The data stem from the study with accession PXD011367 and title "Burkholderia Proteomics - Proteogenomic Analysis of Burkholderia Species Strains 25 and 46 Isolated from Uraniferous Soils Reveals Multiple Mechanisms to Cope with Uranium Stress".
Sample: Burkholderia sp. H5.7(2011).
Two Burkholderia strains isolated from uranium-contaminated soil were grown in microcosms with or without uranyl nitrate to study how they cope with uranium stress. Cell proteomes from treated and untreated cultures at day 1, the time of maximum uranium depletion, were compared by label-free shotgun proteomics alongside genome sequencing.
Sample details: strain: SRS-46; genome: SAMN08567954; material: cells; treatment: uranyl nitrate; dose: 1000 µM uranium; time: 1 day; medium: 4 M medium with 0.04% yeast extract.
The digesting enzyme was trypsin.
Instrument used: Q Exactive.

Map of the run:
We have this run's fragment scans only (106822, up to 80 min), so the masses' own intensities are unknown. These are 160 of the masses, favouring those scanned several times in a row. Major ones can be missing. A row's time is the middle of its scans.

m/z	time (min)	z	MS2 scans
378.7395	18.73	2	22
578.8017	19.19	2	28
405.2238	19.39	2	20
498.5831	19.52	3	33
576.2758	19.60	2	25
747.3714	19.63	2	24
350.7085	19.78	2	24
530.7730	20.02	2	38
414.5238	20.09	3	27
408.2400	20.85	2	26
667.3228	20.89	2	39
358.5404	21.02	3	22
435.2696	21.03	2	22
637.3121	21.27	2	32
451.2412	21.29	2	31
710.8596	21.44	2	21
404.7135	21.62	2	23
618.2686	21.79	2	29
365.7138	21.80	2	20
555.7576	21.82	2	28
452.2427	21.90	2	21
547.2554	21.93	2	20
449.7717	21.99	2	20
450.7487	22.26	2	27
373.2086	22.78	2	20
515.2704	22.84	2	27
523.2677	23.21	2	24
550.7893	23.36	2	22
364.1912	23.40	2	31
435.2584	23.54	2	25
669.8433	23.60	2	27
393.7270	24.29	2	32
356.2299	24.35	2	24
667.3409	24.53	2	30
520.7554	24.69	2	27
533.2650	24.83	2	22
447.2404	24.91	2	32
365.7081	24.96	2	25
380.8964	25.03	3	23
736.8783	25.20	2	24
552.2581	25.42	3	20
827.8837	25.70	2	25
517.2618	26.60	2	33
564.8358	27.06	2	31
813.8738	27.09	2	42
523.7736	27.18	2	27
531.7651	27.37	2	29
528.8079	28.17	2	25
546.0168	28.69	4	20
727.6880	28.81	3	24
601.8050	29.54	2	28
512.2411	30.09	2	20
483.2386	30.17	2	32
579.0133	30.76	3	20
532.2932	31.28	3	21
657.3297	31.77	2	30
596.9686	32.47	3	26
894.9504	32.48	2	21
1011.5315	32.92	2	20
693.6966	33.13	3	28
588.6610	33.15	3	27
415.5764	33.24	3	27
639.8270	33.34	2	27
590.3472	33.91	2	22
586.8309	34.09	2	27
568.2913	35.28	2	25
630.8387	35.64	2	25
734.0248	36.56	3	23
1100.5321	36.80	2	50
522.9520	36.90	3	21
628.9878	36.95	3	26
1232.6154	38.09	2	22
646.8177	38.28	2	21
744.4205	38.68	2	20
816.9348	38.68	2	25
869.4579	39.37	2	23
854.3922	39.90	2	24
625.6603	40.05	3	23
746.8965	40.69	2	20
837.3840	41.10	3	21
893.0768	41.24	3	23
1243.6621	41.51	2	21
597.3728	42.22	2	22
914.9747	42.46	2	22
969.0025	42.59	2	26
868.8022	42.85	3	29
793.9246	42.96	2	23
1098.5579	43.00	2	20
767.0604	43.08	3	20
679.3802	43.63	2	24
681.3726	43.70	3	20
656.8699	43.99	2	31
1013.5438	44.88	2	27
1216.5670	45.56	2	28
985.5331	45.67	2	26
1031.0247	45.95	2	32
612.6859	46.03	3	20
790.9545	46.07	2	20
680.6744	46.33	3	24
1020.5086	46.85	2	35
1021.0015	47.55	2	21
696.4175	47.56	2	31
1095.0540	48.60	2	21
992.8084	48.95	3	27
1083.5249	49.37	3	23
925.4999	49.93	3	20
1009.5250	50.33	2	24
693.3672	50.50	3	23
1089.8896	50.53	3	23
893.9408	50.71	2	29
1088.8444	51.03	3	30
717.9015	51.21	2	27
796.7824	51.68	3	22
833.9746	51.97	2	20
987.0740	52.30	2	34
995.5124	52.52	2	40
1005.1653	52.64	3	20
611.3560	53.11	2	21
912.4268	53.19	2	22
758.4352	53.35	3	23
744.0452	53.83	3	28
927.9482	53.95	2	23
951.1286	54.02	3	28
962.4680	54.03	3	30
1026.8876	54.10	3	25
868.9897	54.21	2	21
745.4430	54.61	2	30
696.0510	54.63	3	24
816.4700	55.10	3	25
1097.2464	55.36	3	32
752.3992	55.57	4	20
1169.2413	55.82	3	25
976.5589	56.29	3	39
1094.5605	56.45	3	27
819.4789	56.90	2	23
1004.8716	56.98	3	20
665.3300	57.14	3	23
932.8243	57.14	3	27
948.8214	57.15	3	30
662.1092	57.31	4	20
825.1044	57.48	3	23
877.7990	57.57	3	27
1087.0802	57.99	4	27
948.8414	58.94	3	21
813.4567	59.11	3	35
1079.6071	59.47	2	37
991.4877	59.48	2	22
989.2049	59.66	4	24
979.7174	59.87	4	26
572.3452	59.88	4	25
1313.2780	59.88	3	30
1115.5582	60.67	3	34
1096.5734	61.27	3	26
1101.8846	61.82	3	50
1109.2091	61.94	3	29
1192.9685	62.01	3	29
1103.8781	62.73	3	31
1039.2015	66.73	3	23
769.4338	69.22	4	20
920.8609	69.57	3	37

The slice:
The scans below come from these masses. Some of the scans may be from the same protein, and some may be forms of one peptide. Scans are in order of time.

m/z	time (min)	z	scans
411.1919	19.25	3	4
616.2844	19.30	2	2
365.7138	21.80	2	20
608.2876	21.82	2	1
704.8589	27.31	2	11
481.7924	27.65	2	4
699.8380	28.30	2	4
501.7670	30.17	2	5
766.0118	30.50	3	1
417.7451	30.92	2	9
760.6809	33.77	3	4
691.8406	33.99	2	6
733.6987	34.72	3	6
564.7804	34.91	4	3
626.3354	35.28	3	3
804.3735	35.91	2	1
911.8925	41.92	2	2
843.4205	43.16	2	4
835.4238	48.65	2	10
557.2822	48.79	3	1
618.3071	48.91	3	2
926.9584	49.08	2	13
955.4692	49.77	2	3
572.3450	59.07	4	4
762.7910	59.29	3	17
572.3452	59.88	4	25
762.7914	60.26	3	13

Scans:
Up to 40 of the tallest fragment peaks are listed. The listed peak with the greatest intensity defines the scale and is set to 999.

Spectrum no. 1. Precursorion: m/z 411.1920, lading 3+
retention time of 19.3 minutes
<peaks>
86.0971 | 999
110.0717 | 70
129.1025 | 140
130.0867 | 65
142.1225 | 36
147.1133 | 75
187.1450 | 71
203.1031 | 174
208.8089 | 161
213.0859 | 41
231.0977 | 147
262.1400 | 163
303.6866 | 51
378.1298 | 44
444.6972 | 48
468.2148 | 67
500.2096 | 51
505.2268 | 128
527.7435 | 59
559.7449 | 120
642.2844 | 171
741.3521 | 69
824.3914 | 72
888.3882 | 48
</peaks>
Putative IDs:
  ITEM(+15.99)VHNEDK (99%)
Assigned peaks: 86.0971 -> imm. L/I | 110.0717 -> imm. H | 129.1025 -> y1-H2O | 130.0867 -> y1-NH3 | 147.1133 -> y1 | 187.1450 -> a2 | 203.1031 -> int TE-CO | 213.0859 -> int TE-H2O | 231.0977 -> int TE | 262.1400 -> y2 | 444.6972 -> y7++ | 500.2096 -> y8-H2O++ | 505.2268 -> y4 | 527.7435 -> y9-CH4SO++ | 559.7449 -> y9++ | 642.2844 -> y5 | 741.3521 -> y6 | 824.3914 -> y7-CH4SO | 888.3882 -> y7

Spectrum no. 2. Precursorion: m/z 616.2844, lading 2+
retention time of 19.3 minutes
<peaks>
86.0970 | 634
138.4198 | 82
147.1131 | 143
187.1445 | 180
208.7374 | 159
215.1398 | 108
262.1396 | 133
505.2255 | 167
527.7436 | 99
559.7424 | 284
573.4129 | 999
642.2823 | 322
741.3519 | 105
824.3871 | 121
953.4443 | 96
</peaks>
The same neutral mass as scan 1, in a different charge state and at about the same time. Recurring here: that scan's y1, y2, y4, y5, y6 and y9++.
Putative IDs:
  ITEM(+15.99)VHNEDK (99%)
Assigned peaks: 86.0970 -> imm. L/I | 147.1131 -> y1 | 187.1445 -> a2 | 215.1398 -> b2 | 262.1396 -> y2 | 505.2255 -> y4 | 527.7436 -> y9-CH4SO++ | 559.7424 -> y9++ | 642.2823 -> y5 | 741.3519 -> y6 | 824.3871 -> y7-CH4SO

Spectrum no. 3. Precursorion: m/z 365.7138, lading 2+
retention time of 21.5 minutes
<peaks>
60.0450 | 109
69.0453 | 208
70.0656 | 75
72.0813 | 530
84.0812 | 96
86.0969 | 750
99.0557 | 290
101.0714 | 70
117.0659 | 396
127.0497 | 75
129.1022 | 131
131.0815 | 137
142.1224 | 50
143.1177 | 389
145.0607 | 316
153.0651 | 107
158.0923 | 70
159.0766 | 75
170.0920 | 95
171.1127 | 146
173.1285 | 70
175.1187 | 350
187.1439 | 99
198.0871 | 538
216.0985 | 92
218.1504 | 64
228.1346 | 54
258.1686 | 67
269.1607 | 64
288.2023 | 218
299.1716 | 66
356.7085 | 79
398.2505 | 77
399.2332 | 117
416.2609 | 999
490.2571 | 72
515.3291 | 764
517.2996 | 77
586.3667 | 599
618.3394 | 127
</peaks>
Putative IDs:
  GSAVQIR (85%)
  another sequence or form (15%)
Assigned peaks: 60.0450 -> imm. S | 72.0813 -> imm. V | 86.0969 -> imm. L/I | 101.0714 -> imm. Q | 117.0659 -> a2 | 127.0497 -> b2-H2O | 131.0815 -> int SA-CO | 143.1177 -> int AV-CO | 145.0607 -> b2 | 158.0923 -> y1-NH3 | 159.0766 -> int SA | 171.1127 -> int AV | 175.1187 -> y1 | 198.0871 -> b3-H2O | 216.0985 -> b3 | 228.1346 -> int VQ | 258.1686 -> y4++ | 288.2023 -> y2 | 299.1716 -> int AVQ | 356.7085 -> precursor-H2O++ | 398.2505 -> y3-H2O | 399.2332 -> y3-NH3 | 416.2609 -> y3 | 515.3291 -> y4 | 586.3667 -> y5

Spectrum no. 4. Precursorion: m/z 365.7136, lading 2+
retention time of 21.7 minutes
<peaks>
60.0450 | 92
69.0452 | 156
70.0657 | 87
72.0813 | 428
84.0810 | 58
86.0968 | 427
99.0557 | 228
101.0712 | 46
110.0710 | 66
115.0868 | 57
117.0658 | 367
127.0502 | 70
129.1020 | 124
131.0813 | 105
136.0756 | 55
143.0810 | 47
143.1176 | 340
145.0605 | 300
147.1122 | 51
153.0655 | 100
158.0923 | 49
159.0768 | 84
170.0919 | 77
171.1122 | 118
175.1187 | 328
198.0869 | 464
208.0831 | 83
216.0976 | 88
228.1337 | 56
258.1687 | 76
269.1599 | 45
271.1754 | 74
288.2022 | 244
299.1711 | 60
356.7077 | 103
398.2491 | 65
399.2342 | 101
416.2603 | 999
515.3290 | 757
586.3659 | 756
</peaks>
Same precursor as scan 3 and at about the same time. Recurring here: scan 3's b2, b3, y1, y2, y3, y4, y4++ and y5.
Putative IDs:
  GSAVQIR (90%)
Assigned peaks: 60.0450 -> imm. S | 72.0813 -> imm. V | 86.0968 -> imm. L/I | 101.0712 -> imm. Q | 117.0658 -> a2 | 127.0502 -> b2-H2O | 131.0813 -> int SA-CO | 143.1176 -> int AV-CO | 145.0605 -> b2 | 158.0923 -> y1-NH3 | 159.0768 -> int SA | 171.1122 -> int AV | 175.1187 -> y1 | 198.0869 -> b3-H2O | 216.0976 -> b3 | 228.1337 -> int VQ | 258.1687 -> y4++ | 271.1754 -> y2-NH3 | 288.2022 -> y2 | 299.1711 -> int AVQ | 356.7077 -> precursor-H2O++ | 398.2491 -> y3-H2O | 399.2342 -> y3-NH3 | 416.2603 -> y3 | 515.3290 -> y4 | 586.3659 -> y5

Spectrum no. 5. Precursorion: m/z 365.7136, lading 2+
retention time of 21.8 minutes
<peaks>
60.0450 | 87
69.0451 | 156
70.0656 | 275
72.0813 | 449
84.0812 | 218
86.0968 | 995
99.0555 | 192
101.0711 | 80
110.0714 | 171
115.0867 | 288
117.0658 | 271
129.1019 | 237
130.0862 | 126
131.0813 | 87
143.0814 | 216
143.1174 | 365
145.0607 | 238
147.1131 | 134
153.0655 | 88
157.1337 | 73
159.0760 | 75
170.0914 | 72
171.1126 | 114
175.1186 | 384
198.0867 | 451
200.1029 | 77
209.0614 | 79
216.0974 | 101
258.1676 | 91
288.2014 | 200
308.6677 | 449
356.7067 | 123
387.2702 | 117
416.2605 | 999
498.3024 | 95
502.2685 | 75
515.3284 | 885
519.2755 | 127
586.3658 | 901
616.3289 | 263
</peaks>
The same precursor as scan 4 and at about the same time. The peaks in common include scan 4's b2, b3, y1, y2, y3, y4, y4++ and y5.
Putative IDs:
  GSAVQIR (80%)
  another sequence or form (20%)
Assigned peaks: 60.0450 -> imm. S | 72.0813 -> imm. V | 86.0968 -> imm. L/I | 101.0711 -> imm. Q | 117.0658 -> a2 | 131.0813 -> int SA-CO | 143.1174 -> int AV-CO | 145.0607 -> b2 | 159.0760 -> int SA | 171.1126 -> int AV | 175.1186 -> y1 | 198.0867 -> b3-H2O | 216.0974 -> b3 | 258.1676 -> y4++ | 288.2014 -> y2 | 356.7067 -> precursor-H2O++ | 416.2605 -> y3 | 498.3024 -> y4-NH3 | 515.3284 -> y4 | 586.3658 -> y5

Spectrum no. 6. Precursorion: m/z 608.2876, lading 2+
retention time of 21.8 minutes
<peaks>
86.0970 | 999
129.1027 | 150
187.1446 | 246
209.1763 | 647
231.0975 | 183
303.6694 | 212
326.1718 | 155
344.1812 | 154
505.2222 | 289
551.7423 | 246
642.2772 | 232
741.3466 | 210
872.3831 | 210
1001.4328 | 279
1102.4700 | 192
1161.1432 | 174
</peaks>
Compared with scan 1, this peptide measures about 15.99 Da lighter. Recurring here: that scan's y4, y5 and y6. Moved by the same mass, divided by the ion's charge: that scan's y7 to 872.3831, y9++ to 551.7423.
Putative IDs:
  ITEMVHNEDK (99%)
Assigned peaks: 86.0970 -> imm. L/I | 129.1027 -> y1-H2O | 187.1446 -> a2 | 231.0975 -> int TE | 326.1718 -> b3-H2O | 344.1812 -> b3 | 505.2222 -> y4 | 551.7423 -> y9++ | 642.2772 -> y5 | 741.3466 -> y6 | 872.3831 -> y7 | 1001.4328 -> y8 | 1102.4700 -> y9

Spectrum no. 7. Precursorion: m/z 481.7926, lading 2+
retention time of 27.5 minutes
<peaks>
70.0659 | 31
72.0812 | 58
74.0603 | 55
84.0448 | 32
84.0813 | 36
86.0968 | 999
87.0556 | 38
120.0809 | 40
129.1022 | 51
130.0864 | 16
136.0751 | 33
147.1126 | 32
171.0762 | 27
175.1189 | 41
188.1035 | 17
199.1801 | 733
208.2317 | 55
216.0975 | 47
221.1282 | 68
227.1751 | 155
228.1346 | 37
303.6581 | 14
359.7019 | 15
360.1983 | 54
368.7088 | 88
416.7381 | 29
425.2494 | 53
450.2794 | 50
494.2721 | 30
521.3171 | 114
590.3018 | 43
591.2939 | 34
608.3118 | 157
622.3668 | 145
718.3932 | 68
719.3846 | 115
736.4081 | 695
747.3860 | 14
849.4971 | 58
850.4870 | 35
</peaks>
Putative IDs:
  LINTAFRK (99%)
Assigned peaks: 74.0603 -> imm. T | 84.0813 -> imm. K-NH3 | 86.0968 -> imm. L/I | 87.0556 -> imm. N | 120.0809 -> imm. F | 129.1022 -> y1-H2O | 130.0864 -> y1-NH3 | 147.1126 -> y1 | 188.1035 -> int NT-CO | 199.1801 -> a2 | 216.0975 -> int NT | 227.1751 -> b2 | 228.1346 -> int IN | 359.7019 -> y6-H2O++ | 360.1983 -> y6-NH3++ | 368.7088 -> y6++ | 416.7381 -> y7-NH3++ | 425.2494 -> y7++ | 450.2794 -> y3 | 521.3171 -> y4 | 622.3668 -> y5 | 718.3932 -> y6-H2O | 719.3846 -> y6-NH3 | 736.4081 -> y6 | 849.4971 -> y7

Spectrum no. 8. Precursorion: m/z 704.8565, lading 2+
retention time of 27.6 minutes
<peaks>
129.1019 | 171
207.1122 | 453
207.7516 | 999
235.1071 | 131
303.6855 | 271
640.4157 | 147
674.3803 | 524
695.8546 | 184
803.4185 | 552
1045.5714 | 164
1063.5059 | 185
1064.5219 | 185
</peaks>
Putative IDs:
  AYENKEVELASR (90%)
Assigned peaks: 207.1122 -> a2 | 235.1071 -> b2 | 674.3803 -> y6 | 695.8546 -> precursor-H2O++ | 803.4185 -> y7 | 1045.5714 -> y9

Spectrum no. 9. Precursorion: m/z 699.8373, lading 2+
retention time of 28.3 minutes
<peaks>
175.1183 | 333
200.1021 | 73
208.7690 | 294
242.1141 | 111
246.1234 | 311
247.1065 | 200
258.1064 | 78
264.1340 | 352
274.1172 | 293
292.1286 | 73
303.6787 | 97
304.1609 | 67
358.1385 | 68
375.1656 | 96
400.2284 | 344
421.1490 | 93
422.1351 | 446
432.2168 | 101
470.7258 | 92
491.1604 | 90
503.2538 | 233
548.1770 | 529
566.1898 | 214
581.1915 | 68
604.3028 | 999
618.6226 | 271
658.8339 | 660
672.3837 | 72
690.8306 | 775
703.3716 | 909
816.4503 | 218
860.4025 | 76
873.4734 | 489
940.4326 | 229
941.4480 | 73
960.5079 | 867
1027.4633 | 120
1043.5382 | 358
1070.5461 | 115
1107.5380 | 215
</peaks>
Putative IDs:
  QYM(+15.99)SGLVTAQER (99%)
Assigned peaks: 175.1183 -> y1 | 200.1021 -> int AQ | 258.1064 -> int QE | 264.1340 -> a2 | 274.1172 -> b2-H2O | 292.1286 -> b2 | 304.1609 -> y2 | 375.1656 -> b3-CH4SO | 421.1490 -> b3-H2O | 422.1351 -> b3-NH3 | 432.2168 -> y3 | 503.2538 -> y4 | 566.1898 -> b5-NH3 | 604.3028 -> y5 | 690.8306 -> precursor-H2O++ | 703.3716 -> y6 | 816.4503 -> y7 | 873.4734 -> y8 | 960.5079 -> y9 | 1043.5382 -> y10-CH4SO | 1107.5380 -> y10

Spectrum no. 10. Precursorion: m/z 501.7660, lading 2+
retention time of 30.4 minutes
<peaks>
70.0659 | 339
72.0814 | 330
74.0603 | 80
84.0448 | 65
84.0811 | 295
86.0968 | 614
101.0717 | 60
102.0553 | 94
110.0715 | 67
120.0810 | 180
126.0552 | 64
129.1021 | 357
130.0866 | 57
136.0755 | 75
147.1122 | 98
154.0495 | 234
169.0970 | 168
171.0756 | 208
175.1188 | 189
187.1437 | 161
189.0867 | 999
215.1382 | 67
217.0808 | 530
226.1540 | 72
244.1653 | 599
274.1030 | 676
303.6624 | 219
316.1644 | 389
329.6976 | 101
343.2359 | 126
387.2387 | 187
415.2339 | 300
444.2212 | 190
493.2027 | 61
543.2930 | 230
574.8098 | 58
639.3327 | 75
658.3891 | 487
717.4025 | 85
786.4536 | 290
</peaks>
Putative IDs:
  SEGAPAFVPK (99%)
Assigned peaks: 70.0659 -> imm. P | 72.0814 -> imm. V | 84.0448 -> imm. E-H2O | 84.0811 -> imm. K-NH3 | 102.0553 -> imm. E | 120.0810 -> imm. F | 129.1021 -> y1-H2O | 130.0866 -> y1-NH3 | 147.1122 -> y1 | 169.0970 -> int AP | 189.0867 -> a2 | 217.0808 -> b2 | 226.1540 -> y2-H2O | 244.1653 -> y2 | 274.1030 -> b3 | 316.1644 -> int PAF | 329.6976 -> y6++ | 343.2359 -> y3 | 415.2339 -> int PAFV | 658.3891 -> y6 | 786.4536 -> y8

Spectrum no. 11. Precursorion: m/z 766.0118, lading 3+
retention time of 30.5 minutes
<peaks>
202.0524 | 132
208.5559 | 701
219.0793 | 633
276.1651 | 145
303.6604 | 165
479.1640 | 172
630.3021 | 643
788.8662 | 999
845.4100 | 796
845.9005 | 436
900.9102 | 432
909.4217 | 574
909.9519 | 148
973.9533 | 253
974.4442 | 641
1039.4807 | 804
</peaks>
Putative IDs:
  AM(+15.99)MEQLSTEPVTDRDGNETR (90%)
Assigned peaks: 219.0793 -> b2 | 276.1651 -> y2 | 479.1640 -> b4 | 630.3021 -> y11++ | 788.8662 -> y14++ | 845.4100 -> y15++ | 900.9102 -> y16-NH3++ | 909.4217 -> y16++ | 973.9533 -> y17++ | 1039.4807 -> y18++

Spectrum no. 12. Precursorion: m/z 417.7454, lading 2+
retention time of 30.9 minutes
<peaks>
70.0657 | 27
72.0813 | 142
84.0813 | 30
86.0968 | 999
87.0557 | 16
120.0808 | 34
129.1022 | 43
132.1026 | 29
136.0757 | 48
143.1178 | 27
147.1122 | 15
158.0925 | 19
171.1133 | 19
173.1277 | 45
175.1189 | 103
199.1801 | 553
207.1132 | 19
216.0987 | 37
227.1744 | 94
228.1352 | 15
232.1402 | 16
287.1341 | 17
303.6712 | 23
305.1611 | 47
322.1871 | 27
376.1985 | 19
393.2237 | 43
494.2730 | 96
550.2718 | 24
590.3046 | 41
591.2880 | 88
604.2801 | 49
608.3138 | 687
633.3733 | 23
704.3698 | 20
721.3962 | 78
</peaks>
Compared with scan 7, this peptide measures about 128.09 Da lighter. Shared peaks include that scan's b2. Moved by the same mass: that scan's y3 to 322.1871 (y2 here), y4 to 393.2237 (y3 here), y5 to 494.2730 (y4 here), y6 to 608.3138 (y5 here), y7 to 721.3962 (y6 here).
Putative IDs:
  LINTAFR (99%)
Assigned peaks: 86.0968 -> imm. L/I | 87.0557 -> imm. N | 120.0808 -> imm. F | 158.0925 -> y1-NH3 | 175.1189 -> y1 | 199.1801 -> a2 | 216.0987 -> int NT | 227.1744 -> b2 | 228.1352 -> int IN | 287.1341 -> int NTA | 305.1611 -> y2-NH3 | 322.1871 -> y2 | 376.1985 -> y3-NH3 | 393.2237 -> y3 | 494.2730 -> y4 | 590.3046 -> y5-H2O | 591.2880 -> y5-NH3 | 608.3138 -> y5 | 704.3698 -> y6-NH3 | 721.3962 -> y6

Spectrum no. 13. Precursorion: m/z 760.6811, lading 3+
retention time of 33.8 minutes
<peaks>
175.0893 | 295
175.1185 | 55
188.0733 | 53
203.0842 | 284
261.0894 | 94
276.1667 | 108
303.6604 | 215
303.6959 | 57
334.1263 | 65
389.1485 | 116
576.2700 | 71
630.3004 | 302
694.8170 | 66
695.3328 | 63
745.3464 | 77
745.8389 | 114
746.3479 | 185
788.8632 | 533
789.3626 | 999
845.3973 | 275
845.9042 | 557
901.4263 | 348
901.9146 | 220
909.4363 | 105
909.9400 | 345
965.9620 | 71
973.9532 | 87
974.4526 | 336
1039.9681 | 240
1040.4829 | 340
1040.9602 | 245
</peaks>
Relative to scan 11, the neutral mass is about 15.99 Da lighter. The peaks in common include scan 11's y2, y11++, y14++, y15++, y16++ and y17++. Moved by the same mass: scan 11's b2 to 203.0842.
Putative IDs:
  AMMEQLSTEPVTDRDGNETR (99%)
Assigned peaks: 175.0893 -> a2 | 175.1185 -> y1 | 203.0842 -> b2 | 276.1667 -> y2 | 334.1263 -> b3 | 389.1485 -> int MEQ | 576.2700 -> y5 | 630.3004 -> y11++ | 694.8170 -> y12++ | 745.3464 -> y13++ | 788.8632 -> y14++ | 789.3626 -> y14++ isotope | 845.3973 -> y15++ | 845.9042 -> y15++ isotope | 909.4363 -> y16++ | 973.9532 -> y17++

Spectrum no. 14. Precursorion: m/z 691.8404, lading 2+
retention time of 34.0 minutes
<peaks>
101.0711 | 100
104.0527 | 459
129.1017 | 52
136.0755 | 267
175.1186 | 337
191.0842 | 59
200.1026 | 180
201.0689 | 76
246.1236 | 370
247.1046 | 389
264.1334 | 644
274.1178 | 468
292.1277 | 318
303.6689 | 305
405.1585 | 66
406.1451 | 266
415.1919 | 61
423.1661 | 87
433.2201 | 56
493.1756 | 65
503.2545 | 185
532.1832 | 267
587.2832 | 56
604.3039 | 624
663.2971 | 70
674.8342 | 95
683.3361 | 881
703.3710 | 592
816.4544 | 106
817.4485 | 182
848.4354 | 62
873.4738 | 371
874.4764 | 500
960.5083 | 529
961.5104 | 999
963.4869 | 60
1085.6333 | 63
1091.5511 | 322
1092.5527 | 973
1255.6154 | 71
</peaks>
Compared with scan 9, this peptide measures about 15.99 Da lighter. The peaks in common include scan 9's b2, y1, y4, y5, y6, y7, y8 and y9. Moved by the same mass: that scan's y10 to 1091.5511.
Putative IDs:
  QYMSGLVTAQER (99%)
Assigned peaks: 101.0711 -> a1 | 104.0527 -> imm. M | 136.0755 -> imm. Y | 175.1186 -> y1 | 200.1026 -> int AQ | 264.1334 -> a2 | 274.1178 -> b2-H2O | 292.1277 -> b2 | 405.1585 -> b3-H2O | 406.1451 -> b3-NH3 | 415.1919 -> y3-NH3 | 423.1661 -> b3 | 493.1756 -> b4-NH3 | 503.2545 -> y4 | 587.2832 -> y5-NH3 | 604.3039 -> y5 | 703.3710 -> y6 | 816.4544 -> y7 | 873.4738 -> y8 | 960.5083 -> y9 | 1091.5511 -> y10

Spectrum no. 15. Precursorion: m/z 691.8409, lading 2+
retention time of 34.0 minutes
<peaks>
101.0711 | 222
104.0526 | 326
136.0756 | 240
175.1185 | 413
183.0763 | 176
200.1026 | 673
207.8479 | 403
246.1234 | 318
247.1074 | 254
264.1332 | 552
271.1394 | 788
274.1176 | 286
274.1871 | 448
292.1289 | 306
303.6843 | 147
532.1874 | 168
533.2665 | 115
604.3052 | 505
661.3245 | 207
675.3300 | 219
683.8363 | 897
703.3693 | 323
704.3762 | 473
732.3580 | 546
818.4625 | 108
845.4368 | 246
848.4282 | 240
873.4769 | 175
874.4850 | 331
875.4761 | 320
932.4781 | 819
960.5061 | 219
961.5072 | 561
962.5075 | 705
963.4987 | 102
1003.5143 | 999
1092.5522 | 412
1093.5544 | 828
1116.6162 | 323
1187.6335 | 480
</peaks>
The same precursor as scan 14 and at about the same time. Shared peaks include that scan's b2, y1, y5, y6, y8 and y9.
Putative IDs:
  QYMSGLVTAQER (99%)
Assigned peaks: 101.0711 -> a1 | 104.0526 -> imm. M | 136.0756 -> imm. Y | 175.1185 -> y1 | 264.1332 -> a2 | 274.1176 -> b2-H2O | 292.1289 -> b2 | 604.3052 -> y5 | 703.3693 -> y6 | 873.4769 -> y8 | 960.5061 -> y9

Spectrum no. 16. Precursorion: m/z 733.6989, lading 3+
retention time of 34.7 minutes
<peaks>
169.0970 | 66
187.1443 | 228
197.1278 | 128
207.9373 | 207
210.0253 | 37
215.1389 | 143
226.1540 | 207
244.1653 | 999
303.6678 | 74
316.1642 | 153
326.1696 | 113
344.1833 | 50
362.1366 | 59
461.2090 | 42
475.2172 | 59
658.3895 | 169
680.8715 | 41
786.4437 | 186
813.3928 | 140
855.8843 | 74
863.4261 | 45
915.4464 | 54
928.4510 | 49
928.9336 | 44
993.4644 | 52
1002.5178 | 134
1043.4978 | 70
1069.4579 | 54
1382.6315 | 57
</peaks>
Relative to scan 10, this peptide measures about 1196.56 Da heavier. The peaks in common include scan 10's y2, y6 and y8.
Putative IDs:
  ITEMVHNEDKSEGAPAFVPK (99%)
Assigned peaks: 169.0970 -> int AP | 187.1443 -> a2 | 197.1278 -> b2-H2O | 215.1389 -> b2 | 226.1540 -> y2-H2O | 244.1653 -> y2 | 316.1642 -> int PAF | 326.1696 -> b3-H2O | 344.1833 -> b3 | 362.1366 -> int TEM | 475.2172 -> b4 | 658.3895 -> y6 | 786.4437 -> y8 | 813.3928 -> y15++ | 928.4510 -> y17++ | 928.9336 -> b17++ | 1002.5178 -> y10 | 1043.4978 -> y19++ | 1069.4579 -> b9

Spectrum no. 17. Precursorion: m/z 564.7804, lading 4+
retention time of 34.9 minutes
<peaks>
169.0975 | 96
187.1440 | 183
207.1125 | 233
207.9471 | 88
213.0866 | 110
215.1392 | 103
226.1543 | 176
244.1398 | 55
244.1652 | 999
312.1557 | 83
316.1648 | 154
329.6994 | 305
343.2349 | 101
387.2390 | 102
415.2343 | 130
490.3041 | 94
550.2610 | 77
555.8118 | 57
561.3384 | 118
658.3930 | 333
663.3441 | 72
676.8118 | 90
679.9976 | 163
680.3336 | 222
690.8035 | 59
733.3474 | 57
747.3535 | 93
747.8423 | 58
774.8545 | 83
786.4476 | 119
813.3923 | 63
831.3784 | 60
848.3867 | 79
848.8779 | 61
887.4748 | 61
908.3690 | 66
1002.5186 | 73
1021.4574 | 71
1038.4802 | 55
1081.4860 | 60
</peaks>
Putative IDs:
  ITE(+57.02)MVHNEDKSEGAPAFVPK (10%)
  ITEMVH(+57.02)NEDKSEGAPAFVPK (5%)
  ITEM(+57.02)VHNEDKSEGAPAFVPK (5%)
  another sequence or form (80%)
Assigned peaks (first sequence): 169.0975 -> int AP | 187.1440 -> a2 | 215.1392 -> b2 | 226.1543 -> y2-H2O | 244.1652 -> y2 | 316.1648 -> int PAF | 329.6994 -> y6++ | 343.2349 -> y3 | 415.2343 -> int PAFV | 490.3041 -> y4 | 561.3384 -> y5 | 658.3930 -> y6 | 786.4476 -> y8 | 813.3923 -> y15++ | 848.3867 -> b15++ | 1002.5186 -> y10

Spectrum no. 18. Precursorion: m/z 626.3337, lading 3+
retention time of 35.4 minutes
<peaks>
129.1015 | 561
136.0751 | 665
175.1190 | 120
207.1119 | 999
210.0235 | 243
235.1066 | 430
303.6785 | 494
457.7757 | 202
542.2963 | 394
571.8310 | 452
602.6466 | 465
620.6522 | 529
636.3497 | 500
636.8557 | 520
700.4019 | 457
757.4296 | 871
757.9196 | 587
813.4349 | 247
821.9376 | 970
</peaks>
Putative IDs:
  AYENKEVELASRVNVR (90%)
Assigned peaks: 136.0751 -> imm. Y | 175.1190 -> y1 | 207.1119 -> a2 | 235.1066 -> b2 | 457.7757 -> y8++ | 571.8310 -> y10++ | 602.6466 -> y15+++ | 620.6522 -> precursor-NH3+++ | 636.3497 -> y11++ | 636.8557 -> y11++ isotope | 700.4019 -> y12++ | 757.4296 -> y13++ | 813.4349 -> y14-NH3++ | 821.9376 -> y14++

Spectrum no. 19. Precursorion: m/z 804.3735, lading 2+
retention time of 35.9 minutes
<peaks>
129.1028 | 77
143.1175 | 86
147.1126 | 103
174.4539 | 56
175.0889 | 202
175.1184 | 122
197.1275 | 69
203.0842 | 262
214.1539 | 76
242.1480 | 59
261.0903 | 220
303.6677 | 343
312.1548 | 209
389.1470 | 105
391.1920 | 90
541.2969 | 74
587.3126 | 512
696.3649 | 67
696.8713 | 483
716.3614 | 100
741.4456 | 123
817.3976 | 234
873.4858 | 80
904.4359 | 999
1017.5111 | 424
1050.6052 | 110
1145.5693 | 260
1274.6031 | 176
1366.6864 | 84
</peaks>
Putative IDs:
  AMMEQLSTEPVTDR (99%)
Assigned peaks: 175.0889 -> a2 | 175.1184 -> y1 | 197.1275 -> int PV | 203.0842 -> b2 | 214.1539 -> int QL-CO | 242.1480 -> int QL | 261.0903 -> int ME | 389.1470 -> int MEQ | 391.1920 -> y3 | 587.3126 -> y5 | 716.3614 -> y6 | 817.3976 -> y7 | 904.4359 -> y8 | 1017.5111 -> y9 | 1145.5693 -> y10 | 1274.6031 -> y11

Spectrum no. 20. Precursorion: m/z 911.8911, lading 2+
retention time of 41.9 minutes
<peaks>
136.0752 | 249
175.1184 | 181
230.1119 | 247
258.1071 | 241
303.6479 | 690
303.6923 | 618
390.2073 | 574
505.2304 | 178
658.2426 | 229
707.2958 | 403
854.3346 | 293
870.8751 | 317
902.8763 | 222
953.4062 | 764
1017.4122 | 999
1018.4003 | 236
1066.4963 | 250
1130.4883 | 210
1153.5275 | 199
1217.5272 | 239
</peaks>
Putative IDs:
  QESFNSIYM(+15.99)MADSGAR (55%)
  QESFNSIYMM(+15.99)ADSGAR (45%)
Assigned peaks (first sequence): 136.0752 -> imm. Y | 175.1184 -> y1 | 230.1119 -> a2 | 258.1071 -> b2 | 390.2073 -> y4 | 505.2304 -> y5 | 854.3346 -> y8 | 902.8763 -> precursor-H2O++ | 953.4062 -> y9-CH4SO | 1017.4122 -> y9 | 1066.4963 -> y10-CH4SO | 1130.4883 -> y10 | 1153.5275 -> y11-CH4SO | 1217.5272 -> y11

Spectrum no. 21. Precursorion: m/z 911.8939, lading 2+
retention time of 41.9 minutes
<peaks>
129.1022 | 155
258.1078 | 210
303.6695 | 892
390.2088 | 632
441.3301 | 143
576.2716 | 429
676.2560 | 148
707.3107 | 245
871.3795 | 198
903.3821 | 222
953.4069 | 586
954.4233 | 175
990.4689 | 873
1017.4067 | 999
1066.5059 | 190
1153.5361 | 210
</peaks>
Putative IDs:
  QESFNSIYM(+15.99)MADSGAR (90%)
Assigned peaks: 258.1078 -> b2 | 390.2088 -> y4 | 576.2716 -> y6 | 676.2560 -> b6-NH3 | 707.3107 -> y7 | 903.3821 -> precursor-NH3++ | 953.4069 -> y9-CH4SO | 1017.4067 -> y9

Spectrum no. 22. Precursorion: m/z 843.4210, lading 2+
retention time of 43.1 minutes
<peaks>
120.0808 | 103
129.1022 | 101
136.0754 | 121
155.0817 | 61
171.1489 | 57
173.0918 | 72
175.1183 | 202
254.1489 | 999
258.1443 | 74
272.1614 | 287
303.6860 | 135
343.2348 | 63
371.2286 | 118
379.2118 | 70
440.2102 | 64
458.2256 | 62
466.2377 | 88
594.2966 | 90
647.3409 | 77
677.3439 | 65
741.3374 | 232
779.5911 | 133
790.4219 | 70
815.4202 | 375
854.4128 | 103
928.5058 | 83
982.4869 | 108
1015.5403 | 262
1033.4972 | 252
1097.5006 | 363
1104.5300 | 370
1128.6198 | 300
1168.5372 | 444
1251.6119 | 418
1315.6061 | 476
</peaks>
Putative IDs:
  ATVVFADQLM(+15.99)QSGFR (99%)
Assigned peaks: 120.0808 -> imm. F | 155.0817 -> b2-H2O | 173.0918 -> b2 | 175.1183 -> y1 | 254.1489 -> b3-H2O | 272.1614 -> b3 | 343.2348 -> a4 | 371.2286 -> b4 | 379.2118 -> y3 | 466.2377 -> y4 | 594.2966 -> y5 | 741.3374 -> y6 | 790.4219 -> y7-CH4SO | 854.4128 -> y7 | 982.4869 -> y8 | 1033.4972 -> y9-CH4SO | 1097.5006 -> y9 | 1168.5372 -> y10 | 1251.6119 -> y11-CH4SO | 1315.6061 -> y11

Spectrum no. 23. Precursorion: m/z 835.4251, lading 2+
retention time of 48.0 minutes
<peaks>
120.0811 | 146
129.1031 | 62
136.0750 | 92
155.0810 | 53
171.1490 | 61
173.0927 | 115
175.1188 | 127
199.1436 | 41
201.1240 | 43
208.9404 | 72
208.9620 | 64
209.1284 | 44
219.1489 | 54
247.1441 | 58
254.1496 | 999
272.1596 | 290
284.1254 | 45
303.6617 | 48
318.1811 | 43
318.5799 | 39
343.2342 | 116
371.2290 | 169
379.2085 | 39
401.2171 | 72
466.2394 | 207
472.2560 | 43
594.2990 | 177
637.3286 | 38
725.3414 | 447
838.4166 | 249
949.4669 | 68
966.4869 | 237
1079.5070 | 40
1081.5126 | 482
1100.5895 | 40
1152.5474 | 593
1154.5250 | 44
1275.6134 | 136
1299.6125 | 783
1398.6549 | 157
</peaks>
Compared with scan 22, this peptide measures about 15.99 Da lighter. Shared peaks include scan 22's b2, b3, b4, y1, y3, y4 and y5. Shifted by that mass: scan 22's y6 to 725.3414, y7 to 838.4166, y8 to 966.4869, y9 to 1081.5126, y10 to 1152.5474.
Putative IDs:
  ATVVFADQLMQSGFR (99%)
Assigned peaks: 120.0811 -> imm. F | 155.0810 -> b2-H2O | 171.1490 -> int VV-CO | 173.0927 -> b2 | 175.1188 -> y1 | 199.1436 -> int VV | 201.1240 -> int TV | 219.1489 -> int VF-CO | 247.1441 -> int VF | 254.1496 -> b3-H2O | 272.1596 -> b3 | 318.1811 -> int VFA | 343.2342 -> a4 | 371.2290 -> b4 | 379.2085 -> y3 | 466.2394 -> y4 | 594.2990 -> y5 | 725.3414 -> y6 | 838.4166 -> y7 | 949.4669 -> y8-NH3 | 966.4869 -> y8 | 1081.5126 -> y9 | 1152.5474 -> y10 | 1299.6125 -> y11

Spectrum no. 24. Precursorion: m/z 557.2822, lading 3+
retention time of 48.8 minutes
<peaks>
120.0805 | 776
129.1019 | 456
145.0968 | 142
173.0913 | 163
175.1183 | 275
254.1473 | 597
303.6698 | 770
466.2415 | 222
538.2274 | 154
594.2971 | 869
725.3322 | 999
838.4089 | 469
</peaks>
Same neutral mass as scan 23, at another charge. Shared peaks include that scan's b2, y1, y4, y5, y6 and y7.
Putative IDs:
  ATVVFADQLMQSGFR (90%)
Assigned peaks: 120.0805 -> imm. F | 145.0968 -> a2 | 173.0913 -> b2 | 175.1183 -> y1 | 254.1473 -> b3-H2O | 466.2415 -> y4 | 594.2971 -> y5 | 725.3322 -> y6 | 838.4089 -> y7

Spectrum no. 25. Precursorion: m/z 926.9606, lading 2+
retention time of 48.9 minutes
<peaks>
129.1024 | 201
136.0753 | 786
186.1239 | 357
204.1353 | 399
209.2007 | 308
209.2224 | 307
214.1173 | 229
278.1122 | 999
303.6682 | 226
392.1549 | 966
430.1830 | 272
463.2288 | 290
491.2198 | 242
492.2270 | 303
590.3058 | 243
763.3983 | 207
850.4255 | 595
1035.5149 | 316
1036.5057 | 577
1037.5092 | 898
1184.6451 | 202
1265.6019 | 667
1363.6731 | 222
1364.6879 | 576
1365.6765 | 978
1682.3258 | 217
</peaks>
Putative IDs:
  YNNVVDIWSATSEAVGK (90%)
Assigned peaks: 129.1024 -> y1-H2O | 136.0753 -> imm. Y | 186.1239 -> y2-H2O | 204.1353 -> y2 | 278.1122 -> b2 | 392.1549 -> b3 | 463.2288 -> a4 | 491.2198 -> b4 | 590.3058 -> y6 | 1035.5149 -> y10

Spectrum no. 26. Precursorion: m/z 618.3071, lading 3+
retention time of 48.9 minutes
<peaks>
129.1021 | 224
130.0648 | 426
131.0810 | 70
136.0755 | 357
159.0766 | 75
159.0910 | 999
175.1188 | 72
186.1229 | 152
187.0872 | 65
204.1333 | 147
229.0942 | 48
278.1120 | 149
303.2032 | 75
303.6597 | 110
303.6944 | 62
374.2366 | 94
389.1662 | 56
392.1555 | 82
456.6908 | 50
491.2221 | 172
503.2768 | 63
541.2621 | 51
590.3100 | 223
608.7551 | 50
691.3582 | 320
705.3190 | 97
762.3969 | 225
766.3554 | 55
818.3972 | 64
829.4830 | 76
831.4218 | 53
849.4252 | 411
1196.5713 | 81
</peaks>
Same neutral mass as scan 25, at another charge and at about the same time. Recurring here: that scan's b2, b3, b4, y2 and y6.
Putative IDs:
  YNNVVDIWSATSEAVGK (99%)
Assigned peaks: 129.1021 -> y1-H2O | 131.0810 -> int SA-CO | 136.0755 -> imm. Y | 159.0766 -> int SA | 159.0910 -> imm. W | 186.1229 -> y2-H2O | 204.1333 -> y2 | 278.1120 -> b2 | 303.2032 -> y3 | 374.2366 -> y4 | 389.1662 -> int ATSE | 392.1555 -> b3 | 491.2221 -> b4 | 503.2768 -> y5 | 590.3100 -> y6 | 691.3582 -> y7 | 705.3190 -> b6 | 762.3969 -> y8 | 818.3972 -> b7 | 831.4218 -> y9-H2O | 849.4252 -> y9

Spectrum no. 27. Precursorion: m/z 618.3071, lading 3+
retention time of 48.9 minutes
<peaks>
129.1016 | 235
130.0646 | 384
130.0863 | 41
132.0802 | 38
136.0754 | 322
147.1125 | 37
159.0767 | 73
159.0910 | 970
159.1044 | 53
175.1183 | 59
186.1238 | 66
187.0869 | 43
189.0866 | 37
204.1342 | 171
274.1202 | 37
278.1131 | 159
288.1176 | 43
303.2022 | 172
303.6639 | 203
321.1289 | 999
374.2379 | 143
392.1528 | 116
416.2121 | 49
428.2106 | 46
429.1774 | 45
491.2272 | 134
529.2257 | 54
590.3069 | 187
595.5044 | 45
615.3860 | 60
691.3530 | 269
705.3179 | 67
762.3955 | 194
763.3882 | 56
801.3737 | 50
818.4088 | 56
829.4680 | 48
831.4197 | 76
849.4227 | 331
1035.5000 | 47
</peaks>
Same precursor as scan 26 and at about the same time. Recurring here: that scan's b7, y2, y3, y4, y6, y7, y8 and y9.
Putative IDs:
  YNNVVDIWSATSEAVGK (99%)
Assigned peaks: 129.1016 -> y1-H2O | 130.0863 -> y1-NH3 | 136.0754 -> imm. Y | 147.1125 -> y1 | 159.0767 -> int SA | 159.0910 -> imm. W | 186.1238 -> y2-H2O | 189.0866 -> int TS | 204.1342 -> y2 | 278.1131 -> b2 | 288.1176 -> int SEA | 303.2022 -> y3 | 374.2379 -> y4 | 392.1528 -> b3 | 416.2121 -> y9-H2O++ | 428.2106 -> int NVVD | 491.2272 -> b4 | 590.3069 -> y6 | 691.3530 -> y7 | 705.3179 -> b6 | 762.3955 -> y8 | 801.3737 -> b7-NH3 | 818.4088 -> b7 | 831.4197 -> y9-H2O | 849.4227 -> y9 | 1035.5000 -> y10

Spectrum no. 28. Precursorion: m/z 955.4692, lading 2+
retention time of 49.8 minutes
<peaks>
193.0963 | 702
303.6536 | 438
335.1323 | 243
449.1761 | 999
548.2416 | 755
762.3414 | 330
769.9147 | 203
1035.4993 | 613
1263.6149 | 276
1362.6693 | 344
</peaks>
Putative IDs:
  (+57.02)-YNNVVDIWSATSEAVGK (40%)
  another sequence or form (60%)
Assigned peaks: 193.0963 -> a1 | 335.1323 -> b2 | 449.1761 -> b3 | 548.2416 -> b4 | 762.3414 -> b6 | 1035.4993 -> y10 | 1263.6149 -> y12 | 1362.6693 -> y13

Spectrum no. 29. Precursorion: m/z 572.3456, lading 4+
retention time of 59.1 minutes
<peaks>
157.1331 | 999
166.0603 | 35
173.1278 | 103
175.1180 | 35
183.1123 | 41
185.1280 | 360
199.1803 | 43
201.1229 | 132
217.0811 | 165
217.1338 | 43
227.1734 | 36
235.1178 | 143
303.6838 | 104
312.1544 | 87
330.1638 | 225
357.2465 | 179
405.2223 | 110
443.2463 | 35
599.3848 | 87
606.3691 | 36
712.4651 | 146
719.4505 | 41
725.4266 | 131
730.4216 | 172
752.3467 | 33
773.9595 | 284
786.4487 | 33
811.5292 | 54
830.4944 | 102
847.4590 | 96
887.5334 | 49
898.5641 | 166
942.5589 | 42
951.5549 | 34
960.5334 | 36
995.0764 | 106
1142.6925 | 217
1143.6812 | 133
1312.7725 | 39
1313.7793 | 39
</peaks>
Putative IDs:
  AILSEILPHGLPFSVLNKPLK (99%)
Assigned peaks: 157.1331 -> a2 | 173.1278 -> int LS-CO | 183.1123 -> int LS-H2O | 185.1280 -> b2 | 199.1803 -> int IL-CO | 201.1229 -> int LS | 217.0811 -> int SE | 227.1734 -> int IL | 235.1178 -> int PH | 312.1544 -> int LSE-H2O | 330.1638 -> int LSE | 357.2465 -> y3 | 405.2223 -> int LPHG | 443.2463 -> int ILSE | 599.3848 -> y5 | 712.4651 -> y6 | 725.4266 -> y13++ | 773.9595 -> y14++ | 811.5292 -> y7 | 830.4944 -> y15++ | 898.5641 -> y8 | 942.5589 -> y17-H2O++ | 951.5549 -> y17++ | 995.0764 -> y18++ | 1142.6925 -> y10 | 1143.6812 -> precursor++ | 1312.7725 -> y12 | 1313.7793 -> y12 isotope

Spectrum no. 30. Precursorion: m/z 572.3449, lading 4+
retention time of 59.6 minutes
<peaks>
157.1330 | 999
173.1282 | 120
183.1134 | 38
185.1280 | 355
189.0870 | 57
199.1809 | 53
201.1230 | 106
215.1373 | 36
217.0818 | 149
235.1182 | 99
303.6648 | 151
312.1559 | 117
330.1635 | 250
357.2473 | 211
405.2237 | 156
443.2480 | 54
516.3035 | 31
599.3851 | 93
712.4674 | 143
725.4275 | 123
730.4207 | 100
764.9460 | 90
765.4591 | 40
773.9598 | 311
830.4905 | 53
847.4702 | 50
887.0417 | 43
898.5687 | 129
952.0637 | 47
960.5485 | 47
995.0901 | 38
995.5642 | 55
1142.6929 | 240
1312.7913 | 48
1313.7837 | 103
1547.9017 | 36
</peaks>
Same precursor as scan 29 and at about the same time. Recurring here: that scan's y6, y8, y10, y12, y13++, y14++, y15++ and y18++.
Putative IDs:
  AILSEILPHGLPFSVLNKPLK (99%)
Assigned peaks: 157.1330 -> a2 | 173.1282 -> int LS-CO | 183.1134 -> int LS-H2O | 185.1280 -> b2 | 189.0870 -> int SE-CO | 201.1230 -> int LS | 217.0818 -> int SE | 235.1182 -> int PH | 312.1559 -> int LSE-H2O | 330.1635 -> int LSE | 357.2473 -> y3 | 405.2237 -> int LPHG | 443.2480 -> int ILSE | 516.3035 -> b10++ | 599.3851 -> y5 | 712.4674 -> y6 | 725.4275 -> y13++ | 764.9460 -> y14-H2O++ | 773.9598 -> y14++ | 830.4905 -> y15++ | 887.0417 -> y16++ | 898.5687 -> y8 | 995.0901 -> y18++ | 1142.6929 -> y10 | 1312.7913 -> y12

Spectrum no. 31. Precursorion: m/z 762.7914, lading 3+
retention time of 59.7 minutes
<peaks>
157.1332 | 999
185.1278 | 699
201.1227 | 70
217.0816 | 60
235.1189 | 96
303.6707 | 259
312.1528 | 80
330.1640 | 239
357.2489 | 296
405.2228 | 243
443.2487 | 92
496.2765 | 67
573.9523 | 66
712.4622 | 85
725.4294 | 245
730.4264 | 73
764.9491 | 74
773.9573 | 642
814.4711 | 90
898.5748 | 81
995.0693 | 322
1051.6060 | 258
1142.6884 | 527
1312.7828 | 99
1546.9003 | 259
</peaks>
Same neutral mass as scan 29, at another charge. Shared peaks include scan 29's y3, y6, y8, y10, y12, y13++, y14++ and y18++.
Putative IDs:
  AILSEILPHGLPFSVLNKPLK (90%)
Assigned peaks: 157.1332 -> a2 | 185.1278 -> b2 | 201.1227 -> int LS | 217.0816 -> int SE | 235.1189 -> int PH | 312.1528 -> int LSE-H2O | 330.1640 -> int LSE | 357.2489 -> y3 | 405.2228 -> int LPHG | 443.2487 -> int ILSE | 496.2765 -> b5-H2O | 712.4622 -> y6 | 725.4294 -> y13++ | 764.9491 -> y14-H2O++ | 773.9573 -> y14++ | 898.5748 -> y8 | 995.0693 -> y18++ | 1051.6060 -> y19++ | 1142.6884 -> y10 | 1312.7828 -> y12 | 1546.9003 -> y14

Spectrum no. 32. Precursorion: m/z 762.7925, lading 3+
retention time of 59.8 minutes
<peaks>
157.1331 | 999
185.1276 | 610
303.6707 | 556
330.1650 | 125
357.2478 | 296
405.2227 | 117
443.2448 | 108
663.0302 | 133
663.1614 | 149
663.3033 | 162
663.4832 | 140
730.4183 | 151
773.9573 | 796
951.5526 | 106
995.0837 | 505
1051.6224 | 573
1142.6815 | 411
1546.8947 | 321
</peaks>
Same neutral mass as scan 29, at another charge. The peaks in common include scan 29's b2, y3, y10, y14++, y17++ and y18++.
Putative IDs:
  AILSEILPHGLPFSVLNKPLK (90%)
Assigned peaks: 157.1331 -> a2 | 185.1276 -> b2 | 330.1650 -> int LSE | 357.2478 -> y3 | 405.2227 -> int LPHG | 443.2448 -> int ILSE | 773.9573 -> y14++ | 951.5526 -> y17++ | 995.0837 -> y18++ | 1051.6224 -> y19++ | 1142.6815 -> y10 | 1546.8947 -> y14

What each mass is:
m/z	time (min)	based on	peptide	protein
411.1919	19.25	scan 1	ITEM(+15.99)VHNEDK	rpoC
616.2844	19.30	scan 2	ITEM(+15.99)VHNEDK	rpoC
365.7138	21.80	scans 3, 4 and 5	GSAVQIR	rpoC
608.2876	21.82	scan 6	ITEMVHNEDK	rpoC
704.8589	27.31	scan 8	AYENKEVELASR	rpoC
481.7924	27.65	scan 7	LINTAFRK	rpoC
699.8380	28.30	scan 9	QYM(+15.99)SGLVTAQER	rpoC
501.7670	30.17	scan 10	SEGAPAFVPK	rpoC
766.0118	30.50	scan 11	AM(+15.99)MEQLSTEPVTDRDGNETR	rpoC
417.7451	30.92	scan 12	LINTAFR	rpoC
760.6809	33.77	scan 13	AMMEQLSTEPVTDRDGNETR	rpoC
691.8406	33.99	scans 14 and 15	QYMSGLVTAQER	rpoC
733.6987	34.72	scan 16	ITEMVHNEDKSEGAPAFVPK	rpoC
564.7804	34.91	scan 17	ITE(+57.02)MVHNEDKSEGAPAFVPK (only a guess)	rpoC, if the peptide is right
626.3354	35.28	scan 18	AYENKEVELASRVNVR	rpoC
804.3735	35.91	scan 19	AMMEQLSTEPVTDR	rpoC
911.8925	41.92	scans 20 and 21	QESFNSIYM(+15.99)MADSGAR	rpoC
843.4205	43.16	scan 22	ATVVFADQLM(+15.99)QSGFR	rpoC
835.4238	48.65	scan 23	ATVVFADQLMQSGFR	rpoC
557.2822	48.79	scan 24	ATVVFADQLMQSGFR	rpoC
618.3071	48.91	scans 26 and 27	YNNVVDIWSATSEAVGK	rpoC
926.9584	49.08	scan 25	YNNVVDIWSATSEAVGK	rpoC
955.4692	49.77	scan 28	(+57.02)-YNNVVDIWSATSEAVGK (only a guess)	rpoC, if the peptide is right
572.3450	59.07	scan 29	AILSEILPHGLPFSVLNKPLK	rpoC
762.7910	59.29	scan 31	AILSEILPHGLPFSVLNKPLK	rpoC
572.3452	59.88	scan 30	AILSEILPHGLPFSVLNKPLK	rpoC
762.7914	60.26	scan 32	AILSEILPHGLPFSVLNKPLK	rpoC

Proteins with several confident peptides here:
- Scans 1, 2, 3, 4, 6, 7, 8, 9, 10, 11, 12, 13, 14, 15, 16, 18, 19, 20, 21, 22, 23, 24, 25, 26, 27, 29, 30, 31 and 32: 15 peptides of DNA-directed RNA polymerase subunit beta' (rpoC, A0A2S8I1R0, Burkholderia cepacia). These scans cover residues 536-571, 582-602, 609-616, 621-635 and 672-743 of its 1415 residues. Scans 5, 17 and 28 may belong here too.